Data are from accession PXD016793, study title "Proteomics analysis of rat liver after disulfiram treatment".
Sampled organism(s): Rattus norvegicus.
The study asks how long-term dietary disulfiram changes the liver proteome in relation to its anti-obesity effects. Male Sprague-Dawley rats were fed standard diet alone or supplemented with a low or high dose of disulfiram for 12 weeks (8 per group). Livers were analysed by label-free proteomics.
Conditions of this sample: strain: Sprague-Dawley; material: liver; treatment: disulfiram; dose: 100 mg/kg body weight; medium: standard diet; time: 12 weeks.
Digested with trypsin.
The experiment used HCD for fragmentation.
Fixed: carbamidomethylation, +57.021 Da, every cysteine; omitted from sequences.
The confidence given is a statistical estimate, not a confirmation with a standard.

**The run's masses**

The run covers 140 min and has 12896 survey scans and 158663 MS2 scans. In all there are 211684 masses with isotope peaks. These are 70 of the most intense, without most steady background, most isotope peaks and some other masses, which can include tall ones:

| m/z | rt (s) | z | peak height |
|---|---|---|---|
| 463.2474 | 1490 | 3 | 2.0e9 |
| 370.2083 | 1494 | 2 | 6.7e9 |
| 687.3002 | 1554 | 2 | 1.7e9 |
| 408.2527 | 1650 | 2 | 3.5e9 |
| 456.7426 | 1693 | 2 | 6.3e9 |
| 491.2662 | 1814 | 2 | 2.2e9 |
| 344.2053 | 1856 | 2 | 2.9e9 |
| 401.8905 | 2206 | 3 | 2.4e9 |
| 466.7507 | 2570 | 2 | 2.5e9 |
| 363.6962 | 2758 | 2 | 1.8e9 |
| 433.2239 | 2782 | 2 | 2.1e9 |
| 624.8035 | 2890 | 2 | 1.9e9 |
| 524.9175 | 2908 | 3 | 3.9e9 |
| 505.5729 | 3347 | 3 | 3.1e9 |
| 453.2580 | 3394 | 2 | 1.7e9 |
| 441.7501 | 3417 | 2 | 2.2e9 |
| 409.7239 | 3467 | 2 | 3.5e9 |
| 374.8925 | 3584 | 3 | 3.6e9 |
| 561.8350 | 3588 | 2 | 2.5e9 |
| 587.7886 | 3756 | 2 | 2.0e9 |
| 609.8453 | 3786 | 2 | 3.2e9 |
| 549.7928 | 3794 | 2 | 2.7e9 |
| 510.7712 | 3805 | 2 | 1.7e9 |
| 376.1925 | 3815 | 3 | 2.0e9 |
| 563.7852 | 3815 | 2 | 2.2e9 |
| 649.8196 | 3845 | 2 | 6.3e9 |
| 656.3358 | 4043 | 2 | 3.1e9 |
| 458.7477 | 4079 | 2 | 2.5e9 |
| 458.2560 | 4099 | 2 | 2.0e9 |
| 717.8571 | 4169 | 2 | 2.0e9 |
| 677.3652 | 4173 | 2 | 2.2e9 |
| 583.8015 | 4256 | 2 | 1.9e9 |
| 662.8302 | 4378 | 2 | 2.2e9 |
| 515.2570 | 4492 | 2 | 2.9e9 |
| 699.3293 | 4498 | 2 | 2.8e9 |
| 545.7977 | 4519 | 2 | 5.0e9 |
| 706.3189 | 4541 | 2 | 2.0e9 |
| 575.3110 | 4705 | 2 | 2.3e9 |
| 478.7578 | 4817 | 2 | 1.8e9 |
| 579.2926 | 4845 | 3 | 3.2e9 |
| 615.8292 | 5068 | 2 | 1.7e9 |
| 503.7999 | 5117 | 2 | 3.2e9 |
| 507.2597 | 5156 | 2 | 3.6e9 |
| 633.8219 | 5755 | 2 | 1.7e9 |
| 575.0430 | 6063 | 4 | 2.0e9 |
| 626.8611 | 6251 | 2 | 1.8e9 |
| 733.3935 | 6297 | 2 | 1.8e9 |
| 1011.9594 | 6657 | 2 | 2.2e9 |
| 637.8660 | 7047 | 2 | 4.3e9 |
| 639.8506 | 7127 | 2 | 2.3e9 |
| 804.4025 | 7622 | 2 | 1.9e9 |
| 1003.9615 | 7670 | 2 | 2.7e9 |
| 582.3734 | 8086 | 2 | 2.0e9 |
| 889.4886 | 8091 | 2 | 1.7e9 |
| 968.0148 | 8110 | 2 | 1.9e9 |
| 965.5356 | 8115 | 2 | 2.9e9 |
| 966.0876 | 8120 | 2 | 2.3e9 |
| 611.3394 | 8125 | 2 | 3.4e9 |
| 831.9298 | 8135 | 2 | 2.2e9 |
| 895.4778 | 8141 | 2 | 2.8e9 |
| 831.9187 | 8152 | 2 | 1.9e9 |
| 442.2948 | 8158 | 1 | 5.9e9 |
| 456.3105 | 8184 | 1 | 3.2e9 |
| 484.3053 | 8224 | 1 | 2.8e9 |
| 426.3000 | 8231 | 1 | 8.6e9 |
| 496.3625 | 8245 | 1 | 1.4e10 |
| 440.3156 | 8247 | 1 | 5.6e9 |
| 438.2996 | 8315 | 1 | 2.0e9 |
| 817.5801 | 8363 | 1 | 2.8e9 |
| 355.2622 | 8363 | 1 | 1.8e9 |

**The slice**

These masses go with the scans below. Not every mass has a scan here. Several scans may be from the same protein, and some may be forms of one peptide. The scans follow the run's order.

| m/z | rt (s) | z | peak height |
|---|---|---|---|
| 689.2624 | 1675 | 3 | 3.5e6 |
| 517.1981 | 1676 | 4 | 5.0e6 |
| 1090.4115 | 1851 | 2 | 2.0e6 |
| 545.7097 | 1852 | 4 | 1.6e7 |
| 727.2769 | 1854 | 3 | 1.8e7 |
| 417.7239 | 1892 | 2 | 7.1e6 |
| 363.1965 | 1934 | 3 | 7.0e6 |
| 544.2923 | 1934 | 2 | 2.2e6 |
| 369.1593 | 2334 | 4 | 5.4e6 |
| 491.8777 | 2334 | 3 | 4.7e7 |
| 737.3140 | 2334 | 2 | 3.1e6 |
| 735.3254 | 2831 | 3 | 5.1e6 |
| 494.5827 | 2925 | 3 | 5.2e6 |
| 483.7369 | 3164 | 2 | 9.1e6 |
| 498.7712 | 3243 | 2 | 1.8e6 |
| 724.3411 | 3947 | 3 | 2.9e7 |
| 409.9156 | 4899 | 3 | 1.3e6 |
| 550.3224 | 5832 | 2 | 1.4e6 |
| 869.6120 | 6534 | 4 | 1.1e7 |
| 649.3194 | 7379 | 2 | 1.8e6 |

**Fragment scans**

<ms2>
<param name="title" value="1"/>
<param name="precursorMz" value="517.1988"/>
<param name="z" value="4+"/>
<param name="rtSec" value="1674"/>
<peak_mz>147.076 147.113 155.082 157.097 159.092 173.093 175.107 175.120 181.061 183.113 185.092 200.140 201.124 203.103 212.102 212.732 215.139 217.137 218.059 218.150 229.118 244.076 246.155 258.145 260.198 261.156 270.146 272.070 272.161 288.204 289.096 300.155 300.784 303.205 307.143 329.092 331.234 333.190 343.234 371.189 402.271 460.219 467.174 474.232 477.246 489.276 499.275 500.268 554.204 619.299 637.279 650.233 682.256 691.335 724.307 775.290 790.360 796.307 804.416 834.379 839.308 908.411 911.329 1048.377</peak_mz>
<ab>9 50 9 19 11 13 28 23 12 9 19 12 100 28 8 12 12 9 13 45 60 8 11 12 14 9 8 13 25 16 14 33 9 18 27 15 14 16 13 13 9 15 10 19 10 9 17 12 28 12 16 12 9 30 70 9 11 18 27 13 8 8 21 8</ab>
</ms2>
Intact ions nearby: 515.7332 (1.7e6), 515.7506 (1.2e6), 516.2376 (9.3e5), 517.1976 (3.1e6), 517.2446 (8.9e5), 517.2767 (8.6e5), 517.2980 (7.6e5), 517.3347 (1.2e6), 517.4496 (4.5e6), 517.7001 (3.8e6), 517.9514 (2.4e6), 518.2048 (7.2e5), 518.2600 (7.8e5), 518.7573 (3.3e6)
Leading candidate: VECGAGHFCHDNQSCCK, confident, 99%
Annotated peaks: 147.113 [y1] | 201.124 [a2] | 229.118 [b2] | 289.096 [int. CGA] | 307.143 [y2] | 467.174 [y3] | 554.204 [y4] | 775.290 [y12++] | 796.307 [y6] | 911.329 [y7]

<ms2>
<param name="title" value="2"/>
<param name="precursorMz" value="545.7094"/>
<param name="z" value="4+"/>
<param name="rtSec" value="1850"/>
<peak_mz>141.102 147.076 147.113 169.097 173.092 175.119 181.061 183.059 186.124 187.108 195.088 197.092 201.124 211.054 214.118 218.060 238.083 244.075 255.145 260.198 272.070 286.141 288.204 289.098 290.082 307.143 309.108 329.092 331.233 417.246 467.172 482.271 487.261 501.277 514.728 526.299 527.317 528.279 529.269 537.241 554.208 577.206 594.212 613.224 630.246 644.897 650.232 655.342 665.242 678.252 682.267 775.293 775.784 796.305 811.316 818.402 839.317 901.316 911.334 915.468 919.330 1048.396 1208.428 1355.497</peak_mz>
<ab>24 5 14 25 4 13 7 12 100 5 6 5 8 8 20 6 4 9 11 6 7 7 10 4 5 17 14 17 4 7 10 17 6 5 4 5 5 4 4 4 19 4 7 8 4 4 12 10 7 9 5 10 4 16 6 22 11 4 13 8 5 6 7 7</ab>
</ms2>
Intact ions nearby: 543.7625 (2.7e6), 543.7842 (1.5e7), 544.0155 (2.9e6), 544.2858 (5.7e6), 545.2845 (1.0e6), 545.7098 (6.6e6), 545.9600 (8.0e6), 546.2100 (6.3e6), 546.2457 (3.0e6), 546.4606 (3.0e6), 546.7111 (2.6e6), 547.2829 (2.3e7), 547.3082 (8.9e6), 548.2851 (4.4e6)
Relative to scan 1, this peptide measures about 114.04 Da heavier. Shared peaks include scan 1's y1, y2, y3, y4, y6, y7 and y12++.
Leading candidate: NVECGAGHFCHDNQSCCK, confident, 99%
Annotated peaks: 147.113 [y1] | 186.124 [a2] | 195.088 [int. GH] | 197.092 [b2-NH3] | 214.118 [b2] | 218.060 [int. CG] | 272.070 [int. EC-H2O] | 289.098 [int. CGA] | 290.082 [int. EC] | 307.143 [y2] | 467.172 [y3] | 554.208 [y4] | 613.224 [y15+++] | 665.242 [y5-NH3] | 678.252 [y10++] | 682.267 [y5] | 775.293 [y12++] | 796.305 [y6] | 839.317 [y14++] | 911.334 [y7] | 919.330 [y15++] | 1048.396 [y8] | 1208.428 [y9] | 1355.497 [y10]

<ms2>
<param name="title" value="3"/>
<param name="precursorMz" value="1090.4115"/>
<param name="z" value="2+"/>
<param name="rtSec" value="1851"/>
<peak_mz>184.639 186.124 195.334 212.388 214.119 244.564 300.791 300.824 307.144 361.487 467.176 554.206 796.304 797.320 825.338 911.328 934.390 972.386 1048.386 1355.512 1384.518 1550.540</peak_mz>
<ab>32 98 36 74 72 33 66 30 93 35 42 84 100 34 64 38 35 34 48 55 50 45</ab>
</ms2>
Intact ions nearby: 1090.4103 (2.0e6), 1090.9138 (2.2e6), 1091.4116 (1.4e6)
The same neutral mass as scan 2, in a different charge state and at about the same time. The peaks in common include that scan's b2, y2, y3, y4, y6, y7, y8 and y10.
Leading candidate: NVECGAGHFCHDNQSCCK, confident, 99%
Annotated peaks: 186.124 [a2] | 214.119 [b2] | 307.144 [y2] | 467.176 [y3] | 554.206 [y4] | 796.304 [y6] | 825.338 [b8] | 911.328 [y7] | 972.386 [b9] | 1048.386 [y8] | 1355.512 [y10] | 1384.518 [b12]

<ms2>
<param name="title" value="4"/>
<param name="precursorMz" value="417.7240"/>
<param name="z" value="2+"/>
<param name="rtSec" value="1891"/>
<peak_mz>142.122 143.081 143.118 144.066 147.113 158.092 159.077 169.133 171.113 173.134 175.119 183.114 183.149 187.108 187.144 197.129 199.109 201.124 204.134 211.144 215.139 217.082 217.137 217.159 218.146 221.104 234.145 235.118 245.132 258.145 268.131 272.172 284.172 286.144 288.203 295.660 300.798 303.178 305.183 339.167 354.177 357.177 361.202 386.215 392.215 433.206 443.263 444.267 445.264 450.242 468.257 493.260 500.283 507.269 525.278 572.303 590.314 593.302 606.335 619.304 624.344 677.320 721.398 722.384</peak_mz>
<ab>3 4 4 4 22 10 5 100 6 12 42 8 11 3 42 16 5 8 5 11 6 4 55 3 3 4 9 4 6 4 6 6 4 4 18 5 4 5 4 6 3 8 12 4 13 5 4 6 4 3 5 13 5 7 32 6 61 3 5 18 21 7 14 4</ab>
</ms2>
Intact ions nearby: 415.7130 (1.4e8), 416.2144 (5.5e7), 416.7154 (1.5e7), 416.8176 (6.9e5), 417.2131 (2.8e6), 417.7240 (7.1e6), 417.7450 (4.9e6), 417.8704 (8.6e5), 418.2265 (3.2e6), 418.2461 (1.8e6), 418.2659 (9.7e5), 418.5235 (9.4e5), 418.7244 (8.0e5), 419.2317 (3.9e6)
Leading candidate: IMPTSASK, confident, 99%
Annotated peaks: 147.113 [y1] | 217.137 [a2] | 234.145 [y2] | 245.132 [b2] | 295.660 [y6++] | 305.183 [y3] | 357.177 [int. PTSA] | 392.215 [y4] | 493.260 [y5] | 572.303 [y6-H2O] | 590.314 [y6]

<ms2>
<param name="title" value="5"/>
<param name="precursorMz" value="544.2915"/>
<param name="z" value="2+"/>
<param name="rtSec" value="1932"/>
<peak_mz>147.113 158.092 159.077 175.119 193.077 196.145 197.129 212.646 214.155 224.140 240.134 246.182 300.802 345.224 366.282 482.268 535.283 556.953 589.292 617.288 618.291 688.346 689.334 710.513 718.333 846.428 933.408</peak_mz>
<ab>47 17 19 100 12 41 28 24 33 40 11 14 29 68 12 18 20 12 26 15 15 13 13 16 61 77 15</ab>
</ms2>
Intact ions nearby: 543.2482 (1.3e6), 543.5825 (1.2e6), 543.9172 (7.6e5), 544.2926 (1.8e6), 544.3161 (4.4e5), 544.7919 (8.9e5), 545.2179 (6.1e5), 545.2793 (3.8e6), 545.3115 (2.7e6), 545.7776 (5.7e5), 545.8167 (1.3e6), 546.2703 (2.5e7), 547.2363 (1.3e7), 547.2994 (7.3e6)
Leading candidate: QLKEEDGLR, probable, 95%
Annotated peaks: 158.092 [y1-NH3] | 175.119 [y1] | 214.155 [a2] | 224.140 [b2-H2O] | 345.224 [y3] | 535.283 [parent-H2O++] | 589.292 [y5] | 718.333 [y6] | 846.428 [y7]

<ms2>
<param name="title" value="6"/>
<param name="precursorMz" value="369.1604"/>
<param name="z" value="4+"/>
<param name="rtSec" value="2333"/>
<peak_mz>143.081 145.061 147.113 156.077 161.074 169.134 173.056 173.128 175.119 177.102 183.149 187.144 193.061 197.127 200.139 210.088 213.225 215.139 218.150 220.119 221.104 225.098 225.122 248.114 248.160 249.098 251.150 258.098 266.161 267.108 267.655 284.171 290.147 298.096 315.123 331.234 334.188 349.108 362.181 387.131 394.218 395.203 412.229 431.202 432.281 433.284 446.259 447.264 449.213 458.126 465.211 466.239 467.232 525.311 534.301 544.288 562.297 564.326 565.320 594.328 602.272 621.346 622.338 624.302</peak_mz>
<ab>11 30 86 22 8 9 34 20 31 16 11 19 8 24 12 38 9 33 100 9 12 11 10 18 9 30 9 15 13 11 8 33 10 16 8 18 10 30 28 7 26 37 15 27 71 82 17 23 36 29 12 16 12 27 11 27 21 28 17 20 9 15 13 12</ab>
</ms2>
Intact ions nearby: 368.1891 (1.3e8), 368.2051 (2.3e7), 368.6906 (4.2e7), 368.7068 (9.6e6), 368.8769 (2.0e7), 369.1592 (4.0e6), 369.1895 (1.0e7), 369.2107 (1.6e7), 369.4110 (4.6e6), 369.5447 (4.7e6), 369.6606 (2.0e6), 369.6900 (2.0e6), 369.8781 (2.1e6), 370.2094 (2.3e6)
Leading candidate: HCCPIGFHCSAK, confident, 99%
Annotated peaks: 147.113 [y1] | 200.139 [y2-H2O] | 218.150 [y2] | 298.096 [b2] | 458.126 [b3] | 465.211 [y4] | 602.272 [y5]

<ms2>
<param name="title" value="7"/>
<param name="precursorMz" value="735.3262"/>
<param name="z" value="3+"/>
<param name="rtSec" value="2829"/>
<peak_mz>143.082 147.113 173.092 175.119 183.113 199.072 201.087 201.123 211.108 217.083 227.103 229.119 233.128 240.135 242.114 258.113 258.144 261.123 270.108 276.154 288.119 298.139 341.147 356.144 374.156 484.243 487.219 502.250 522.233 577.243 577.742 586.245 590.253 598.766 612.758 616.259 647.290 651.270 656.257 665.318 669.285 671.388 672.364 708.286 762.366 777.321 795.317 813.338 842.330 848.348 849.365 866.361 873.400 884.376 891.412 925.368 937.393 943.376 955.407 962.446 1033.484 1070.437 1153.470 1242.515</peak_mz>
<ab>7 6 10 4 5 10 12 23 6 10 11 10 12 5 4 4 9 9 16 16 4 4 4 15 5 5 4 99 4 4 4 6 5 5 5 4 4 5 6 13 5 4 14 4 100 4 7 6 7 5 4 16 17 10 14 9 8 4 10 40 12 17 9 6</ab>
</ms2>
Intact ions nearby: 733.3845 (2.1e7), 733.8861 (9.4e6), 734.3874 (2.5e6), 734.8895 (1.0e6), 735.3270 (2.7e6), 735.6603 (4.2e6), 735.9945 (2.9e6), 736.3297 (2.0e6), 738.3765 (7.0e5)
Leading candidate: EVSSHEGSAADTAAEPYPEEK, confident, 99%
Annotated peaks: 143.082 [int. AA] | 147.113 [y1] | 173.092 [int. TA] | 199.072 [int. DT-H2O] | 201.087 [int. AE] | 201.123 [a2] | 211.108 [b2-H2O] | 217.083 [int. DT] | 227.103 [int. EP] | 229.119 [b2] | 233.128 [int. PY-CO] | 258.144 [y2-H2O] | 261.123 [int. PY] | 270.108 [int. ADT-H2O] | 276.154 [y2] | 288.119 [int. ADT] | 298.139 [b3-H2O] | 356.144 [int. PEE] | 484.243 [y4-H2O] | 487.219 [int. EPYP] | 502.250 [y4] | 522.233 [b5-H2O] | 577.243 [b12-H2O++] | 577.742 [b12-H2O++ isotope] | 586.245 [b12++] | 612.758 [b13-H2O++] | 616.259 [int. PYPEE] | 651.270 [b6-H2O] | 665.318 [y5] | 669.285 [b6] | 708.286 [b7-H2O] | 762.366 [y6] | 795.317 [b8-H2O] | 813.338 [b8] | 866.361 [b9-H2O] | 873.400 [y7-H2O] | 884.376 [b9] | 891.412 [y7] | 937.393 [b10-H2O] | 955.407 [b10] | 962.446 [y8] | 1033.484 [y9] | 1070.437 [b11] | 1153.470 [b12-H2O] | 1242.515 [b13]

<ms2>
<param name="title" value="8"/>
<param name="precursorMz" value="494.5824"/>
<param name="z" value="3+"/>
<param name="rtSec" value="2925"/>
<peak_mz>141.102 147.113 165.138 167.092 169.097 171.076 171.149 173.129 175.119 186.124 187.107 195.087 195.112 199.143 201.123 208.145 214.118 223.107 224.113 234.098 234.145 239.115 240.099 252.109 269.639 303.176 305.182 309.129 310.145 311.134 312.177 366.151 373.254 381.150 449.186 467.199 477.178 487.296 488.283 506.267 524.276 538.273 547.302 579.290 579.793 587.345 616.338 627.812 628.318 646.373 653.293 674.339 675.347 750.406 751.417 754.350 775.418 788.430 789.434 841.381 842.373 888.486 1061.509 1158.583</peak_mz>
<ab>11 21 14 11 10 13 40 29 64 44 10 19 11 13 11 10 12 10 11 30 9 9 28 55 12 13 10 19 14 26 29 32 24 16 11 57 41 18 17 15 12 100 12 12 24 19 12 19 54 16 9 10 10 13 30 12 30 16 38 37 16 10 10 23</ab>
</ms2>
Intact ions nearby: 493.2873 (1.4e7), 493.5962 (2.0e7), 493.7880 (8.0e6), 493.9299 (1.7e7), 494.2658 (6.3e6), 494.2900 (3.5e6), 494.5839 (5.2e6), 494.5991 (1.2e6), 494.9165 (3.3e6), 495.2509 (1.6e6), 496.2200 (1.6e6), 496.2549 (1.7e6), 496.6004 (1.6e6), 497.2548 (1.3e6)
Leading candidate: QQALTVSTDPEHR, confident, 99%
Annotated peaks: 175.119 [y1] | 239.115 [b2-H2O] | 240.099 [b2-NH3] | 269.639 [y4++] | 311.134 [b3-NH3] | 312.177 [y2] | 524.276 [b5-H2O] | 538.273 [y4] | 653.293 [y5] | 754.350 [y6] | 841.381 [y7]

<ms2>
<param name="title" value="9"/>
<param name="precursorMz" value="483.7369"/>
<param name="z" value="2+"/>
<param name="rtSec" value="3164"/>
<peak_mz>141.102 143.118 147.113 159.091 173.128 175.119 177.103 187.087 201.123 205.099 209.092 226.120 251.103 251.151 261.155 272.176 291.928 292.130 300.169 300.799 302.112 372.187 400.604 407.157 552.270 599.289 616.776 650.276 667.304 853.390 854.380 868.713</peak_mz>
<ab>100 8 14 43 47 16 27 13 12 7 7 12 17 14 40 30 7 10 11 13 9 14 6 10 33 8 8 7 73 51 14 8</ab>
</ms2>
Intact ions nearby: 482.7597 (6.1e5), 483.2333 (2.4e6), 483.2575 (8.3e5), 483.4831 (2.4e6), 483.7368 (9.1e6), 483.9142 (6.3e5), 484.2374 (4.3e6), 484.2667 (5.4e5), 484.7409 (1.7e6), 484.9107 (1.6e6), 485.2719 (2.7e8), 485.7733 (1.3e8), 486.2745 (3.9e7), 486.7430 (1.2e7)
Leading candidate: IWDYQNK, probable, 90%
Annotated peaks: 147.113 [y1] | 159.091 [W immonium] | 261.155 [y2] | 272.176 [a2] | 292.130 [int. YQ] | 300.169 [b2] | 302.112 [int. WD] | 372.187 [y3-NH3] | 407.157 [int. DYQ] | 552.270 [y4] | 650.276 [y5-NH3] | 667.304 [y5] | 853.390 [y6]

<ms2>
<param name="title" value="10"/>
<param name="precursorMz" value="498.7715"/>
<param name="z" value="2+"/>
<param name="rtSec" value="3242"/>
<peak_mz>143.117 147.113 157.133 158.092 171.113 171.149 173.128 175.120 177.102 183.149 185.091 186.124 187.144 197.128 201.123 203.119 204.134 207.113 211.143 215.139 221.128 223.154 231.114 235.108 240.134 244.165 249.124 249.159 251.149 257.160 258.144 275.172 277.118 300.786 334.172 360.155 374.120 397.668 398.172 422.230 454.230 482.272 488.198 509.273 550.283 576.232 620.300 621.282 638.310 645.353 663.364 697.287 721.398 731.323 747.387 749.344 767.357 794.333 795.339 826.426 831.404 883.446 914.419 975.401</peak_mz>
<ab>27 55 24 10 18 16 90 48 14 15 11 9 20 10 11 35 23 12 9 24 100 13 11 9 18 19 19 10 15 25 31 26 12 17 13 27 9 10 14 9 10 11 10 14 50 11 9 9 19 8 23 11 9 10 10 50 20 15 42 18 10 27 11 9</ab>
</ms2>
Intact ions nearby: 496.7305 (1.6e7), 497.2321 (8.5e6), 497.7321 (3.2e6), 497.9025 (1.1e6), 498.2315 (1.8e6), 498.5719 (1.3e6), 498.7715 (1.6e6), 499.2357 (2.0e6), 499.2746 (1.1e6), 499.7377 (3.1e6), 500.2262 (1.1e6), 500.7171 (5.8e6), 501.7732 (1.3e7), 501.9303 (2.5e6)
Leading candidate: LGYLSSTAGK, confident, 99%
Annotated peaks: 143.117 [a2] | 147.113 [y1] | 171.113 [b2] | 186.124 [y2-H2O] | 204.134 [y2] | 257.160 [y3-H2O] | 258.144 [y3-NH3] | 275.172 [y3] | 334.172 [b3] | 550.283 [y6] | 645.353 [y7-H2O] | 663.364 [y7] | 826.426 [y8] | 883.446 [y9]

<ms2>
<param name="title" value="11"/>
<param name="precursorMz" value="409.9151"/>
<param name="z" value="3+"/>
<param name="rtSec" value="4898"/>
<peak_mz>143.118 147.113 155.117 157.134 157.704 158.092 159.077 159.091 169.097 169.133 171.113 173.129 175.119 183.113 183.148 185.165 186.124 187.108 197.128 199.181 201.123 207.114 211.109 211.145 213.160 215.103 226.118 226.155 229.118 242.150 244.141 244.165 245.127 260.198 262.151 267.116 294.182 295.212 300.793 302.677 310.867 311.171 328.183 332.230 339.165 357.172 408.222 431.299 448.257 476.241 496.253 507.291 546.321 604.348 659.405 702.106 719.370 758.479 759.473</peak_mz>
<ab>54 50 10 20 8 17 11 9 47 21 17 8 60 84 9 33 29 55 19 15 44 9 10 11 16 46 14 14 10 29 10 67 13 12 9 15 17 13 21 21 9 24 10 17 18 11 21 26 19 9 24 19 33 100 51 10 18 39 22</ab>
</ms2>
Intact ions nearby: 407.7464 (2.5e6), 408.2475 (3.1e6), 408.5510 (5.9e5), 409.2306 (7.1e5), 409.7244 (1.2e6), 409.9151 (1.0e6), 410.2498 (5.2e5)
Leading candidate: EVAGIVLDVGKK, confident, 99%
Annotated peaks: 147.113 [y1] | 201.123 [a2] | 211.109 [b2-H2O] | 229.118 [b2] | 242.150 [int. AGI] | 332.230 [y3] | 339.165 [b4-H2O] | 357.172 [b4] | 431.299 [y4] | 546.321 [y5] | 659.405 [y6] | 758.479 [y7]

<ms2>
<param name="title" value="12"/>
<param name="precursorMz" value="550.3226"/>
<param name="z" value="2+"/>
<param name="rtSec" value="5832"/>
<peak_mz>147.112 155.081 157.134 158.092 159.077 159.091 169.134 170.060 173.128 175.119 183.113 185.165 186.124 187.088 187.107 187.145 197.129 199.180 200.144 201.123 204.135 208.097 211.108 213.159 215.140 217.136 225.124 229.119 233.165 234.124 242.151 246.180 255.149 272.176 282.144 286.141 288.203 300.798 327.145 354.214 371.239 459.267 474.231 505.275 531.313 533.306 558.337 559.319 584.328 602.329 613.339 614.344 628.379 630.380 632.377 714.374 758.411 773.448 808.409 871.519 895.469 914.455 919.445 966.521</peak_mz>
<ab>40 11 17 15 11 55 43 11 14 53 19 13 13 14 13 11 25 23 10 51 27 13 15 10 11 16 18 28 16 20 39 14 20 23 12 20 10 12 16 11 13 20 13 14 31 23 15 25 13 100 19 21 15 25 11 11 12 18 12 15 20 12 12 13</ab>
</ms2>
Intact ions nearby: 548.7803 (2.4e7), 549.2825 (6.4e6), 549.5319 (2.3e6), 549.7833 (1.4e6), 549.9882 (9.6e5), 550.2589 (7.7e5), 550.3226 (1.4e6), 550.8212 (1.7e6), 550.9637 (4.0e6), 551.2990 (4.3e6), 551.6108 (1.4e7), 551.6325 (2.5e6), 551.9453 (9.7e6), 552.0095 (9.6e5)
Against scan 11, the neutral mass is about 128.09 Da lighter. The peaks in common include that scan's b2 and y1. Shifted by that mass: that scan's y3 to 204.135 (y2 here), y6 to 531.313 (y5 here), y7 to 630.380 (y6 here).
Leading candidate: EVAGIVLDVGK, confident, 98%
Annotated peaks: 147.112 [y1] | 186.124 [y2-H2O] | 187.107 [y2-NH3] | 201.123 [a2] | 204.135 [y2] | 211.108 [b2-H2O] | 229.119 [b2] | 282.144 [b3-H2O] | 531.313 [y5] | 630.380 [y6] | 871.519 [y9]

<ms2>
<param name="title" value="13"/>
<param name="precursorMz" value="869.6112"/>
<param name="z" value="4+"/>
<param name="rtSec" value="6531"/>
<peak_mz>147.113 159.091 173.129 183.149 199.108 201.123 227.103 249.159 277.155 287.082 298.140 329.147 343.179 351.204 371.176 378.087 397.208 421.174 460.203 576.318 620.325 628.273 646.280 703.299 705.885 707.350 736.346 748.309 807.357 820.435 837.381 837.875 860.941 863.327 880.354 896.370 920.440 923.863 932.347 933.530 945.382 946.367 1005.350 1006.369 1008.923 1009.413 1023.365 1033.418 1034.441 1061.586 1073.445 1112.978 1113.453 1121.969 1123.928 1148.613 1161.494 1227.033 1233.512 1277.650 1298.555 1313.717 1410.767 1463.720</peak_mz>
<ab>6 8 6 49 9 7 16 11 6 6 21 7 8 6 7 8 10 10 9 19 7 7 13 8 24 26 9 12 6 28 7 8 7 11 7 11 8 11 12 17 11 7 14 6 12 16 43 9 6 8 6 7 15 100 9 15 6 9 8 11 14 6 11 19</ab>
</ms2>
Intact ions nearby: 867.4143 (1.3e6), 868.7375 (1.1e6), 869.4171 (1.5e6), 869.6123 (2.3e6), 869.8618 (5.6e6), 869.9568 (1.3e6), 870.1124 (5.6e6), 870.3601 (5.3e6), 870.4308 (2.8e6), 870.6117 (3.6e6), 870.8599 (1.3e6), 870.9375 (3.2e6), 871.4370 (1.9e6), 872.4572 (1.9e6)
Leading candidate: LSSGDWGCCPIPEAVCCLDHQHCCPQGFK, confident, 99%
Annotated peaks: 147.113 [y1] | 159.091 [W immonium] | 173.129 [a2] | 199.108 [int. PE-CO] | 201.123 [b2] | 227.103 [int. PE] | 277.155 [y2-NH3] | 298.140 [int. PEA] | 351.204 [y3] | 371.176 [int. CPI] | 378.087 [int. GCC] | 397.208 [int. PEAV] | 460.203 [b5] | 576.318 [y5] | 628.273 [b6-H2O] | 646.280 [b6] | 703.299 [b7] | 736.346 [y6] | 748.309 [y18+++] | 863.327 [b8] | 896.370 [y7] | 923.863 [y14++] | 1005.350 [b9-H2O] | 1008.923 [y16++] | 1023.365 [b9] | 1033.418 [y8] | 1073.445 [y17++] | 1112.978 [y18-H2O++] | 1113.453 [y18-NH3++] | 1121.969 [y18++] | 1161.494 [y9] | 1227.033 [y20++] | 1233.512 [b11] | 1298.555 [y10]

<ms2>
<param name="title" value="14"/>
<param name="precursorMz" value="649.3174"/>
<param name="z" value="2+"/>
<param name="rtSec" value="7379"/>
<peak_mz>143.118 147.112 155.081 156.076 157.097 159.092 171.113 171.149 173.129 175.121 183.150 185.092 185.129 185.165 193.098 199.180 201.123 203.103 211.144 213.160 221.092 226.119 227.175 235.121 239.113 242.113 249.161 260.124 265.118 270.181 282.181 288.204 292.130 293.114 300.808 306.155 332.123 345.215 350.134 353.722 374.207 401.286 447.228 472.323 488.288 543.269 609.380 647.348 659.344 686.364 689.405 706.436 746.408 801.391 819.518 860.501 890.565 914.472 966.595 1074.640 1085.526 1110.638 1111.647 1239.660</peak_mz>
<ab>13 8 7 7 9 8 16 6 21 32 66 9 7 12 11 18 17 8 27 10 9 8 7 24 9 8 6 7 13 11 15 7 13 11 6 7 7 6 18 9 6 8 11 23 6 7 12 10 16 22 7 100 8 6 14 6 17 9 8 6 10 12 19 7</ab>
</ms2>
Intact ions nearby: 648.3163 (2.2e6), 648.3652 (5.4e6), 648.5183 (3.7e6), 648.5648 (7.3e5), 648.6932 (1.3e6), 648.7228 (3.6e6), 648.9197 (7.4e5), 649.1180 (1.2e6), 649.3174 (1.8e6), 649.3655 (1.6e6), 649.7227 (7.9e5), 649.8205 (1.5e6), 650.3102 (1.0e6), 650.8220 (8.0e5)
Leading candidate: no reliable match

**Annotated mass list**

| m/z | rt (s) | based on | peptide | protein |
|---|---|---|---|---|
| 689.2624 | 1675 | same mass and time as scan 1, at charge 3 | VECGAGHFCHDNQSCCK | Grn |
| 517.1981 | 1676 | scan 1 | VECGAGHFCHDNQSCCK | Grn |
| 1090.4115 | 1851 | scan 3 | NVECGAGHFCHDNQSCCK | Grn |
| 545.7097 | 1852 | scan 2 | NVECGAGHFCHDNQSCCK | Grn |
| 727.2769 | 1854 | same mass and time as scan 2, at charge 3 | NVECGAGHFCHDNQSCCK | Grn |
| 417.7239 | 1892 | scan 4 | IMPTSASK | Vapb |
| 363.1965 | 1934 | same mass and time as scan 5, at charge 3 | QLKEEDGLR | Vapb |
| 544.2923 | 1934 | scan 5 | QLKEEDGLR | Vapb |
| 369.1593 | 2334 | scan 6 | HCCPIGFHCSAK | Grn |
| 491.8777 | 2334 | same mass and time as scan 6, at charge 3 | HCCPIGFHCSAK | Grn |
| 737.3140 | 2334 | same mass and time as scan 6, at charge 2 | HCCPIGFHCSAK | Grn |
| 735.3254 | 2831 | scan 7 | EVSSHEGSAADTAAEPYPEEK | Micu1 |
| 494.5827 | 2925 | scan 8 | QQALTVSTDPEHR | Copb2 |
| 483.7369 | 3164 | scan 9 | IWDYQNK | Copb2 |
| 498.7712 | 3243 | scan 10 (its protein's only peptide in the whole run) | LGYLSSTAGK | Cdh5 (rests on one peptide) |
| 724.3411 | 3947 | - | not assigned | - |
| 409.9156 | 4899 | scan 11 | EVAGIVLDVGKK | Cryzl1 |
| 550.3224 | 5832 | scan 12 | EVAGIVLDVGK | Cryzl1 |
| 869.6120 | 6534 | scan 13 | LSSGDWGCCPIPEAVCCLDHQHCCPQGFK | a variant or close relative of Grn |
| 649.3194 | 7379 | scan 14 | not assigned | - |

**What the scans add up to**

- Scans 1, 2, 3, 6 and 13: 4 peptides of Progranulin (Grn, P23785) or of its close relatives.
- Scans 4 and 5: 2 peptides of Vesicle-associated membrane protein-associated protein B (Vapb, Q9Z269). These scans cover residues 140-147 and 189-197 of its 243 residues.
- Scans 8 and 9: 2 peptides of Coatomer subunit beta' (Copb2, O35142). These scans cover residues 213-219 and 632-644 of its 905 residues.
- Scans 11 and 12: 2 peptides of Crystallin zeta like 1 (Cryzl1, Q5XI39). These scans cover residues 65-76 of its 348 residues.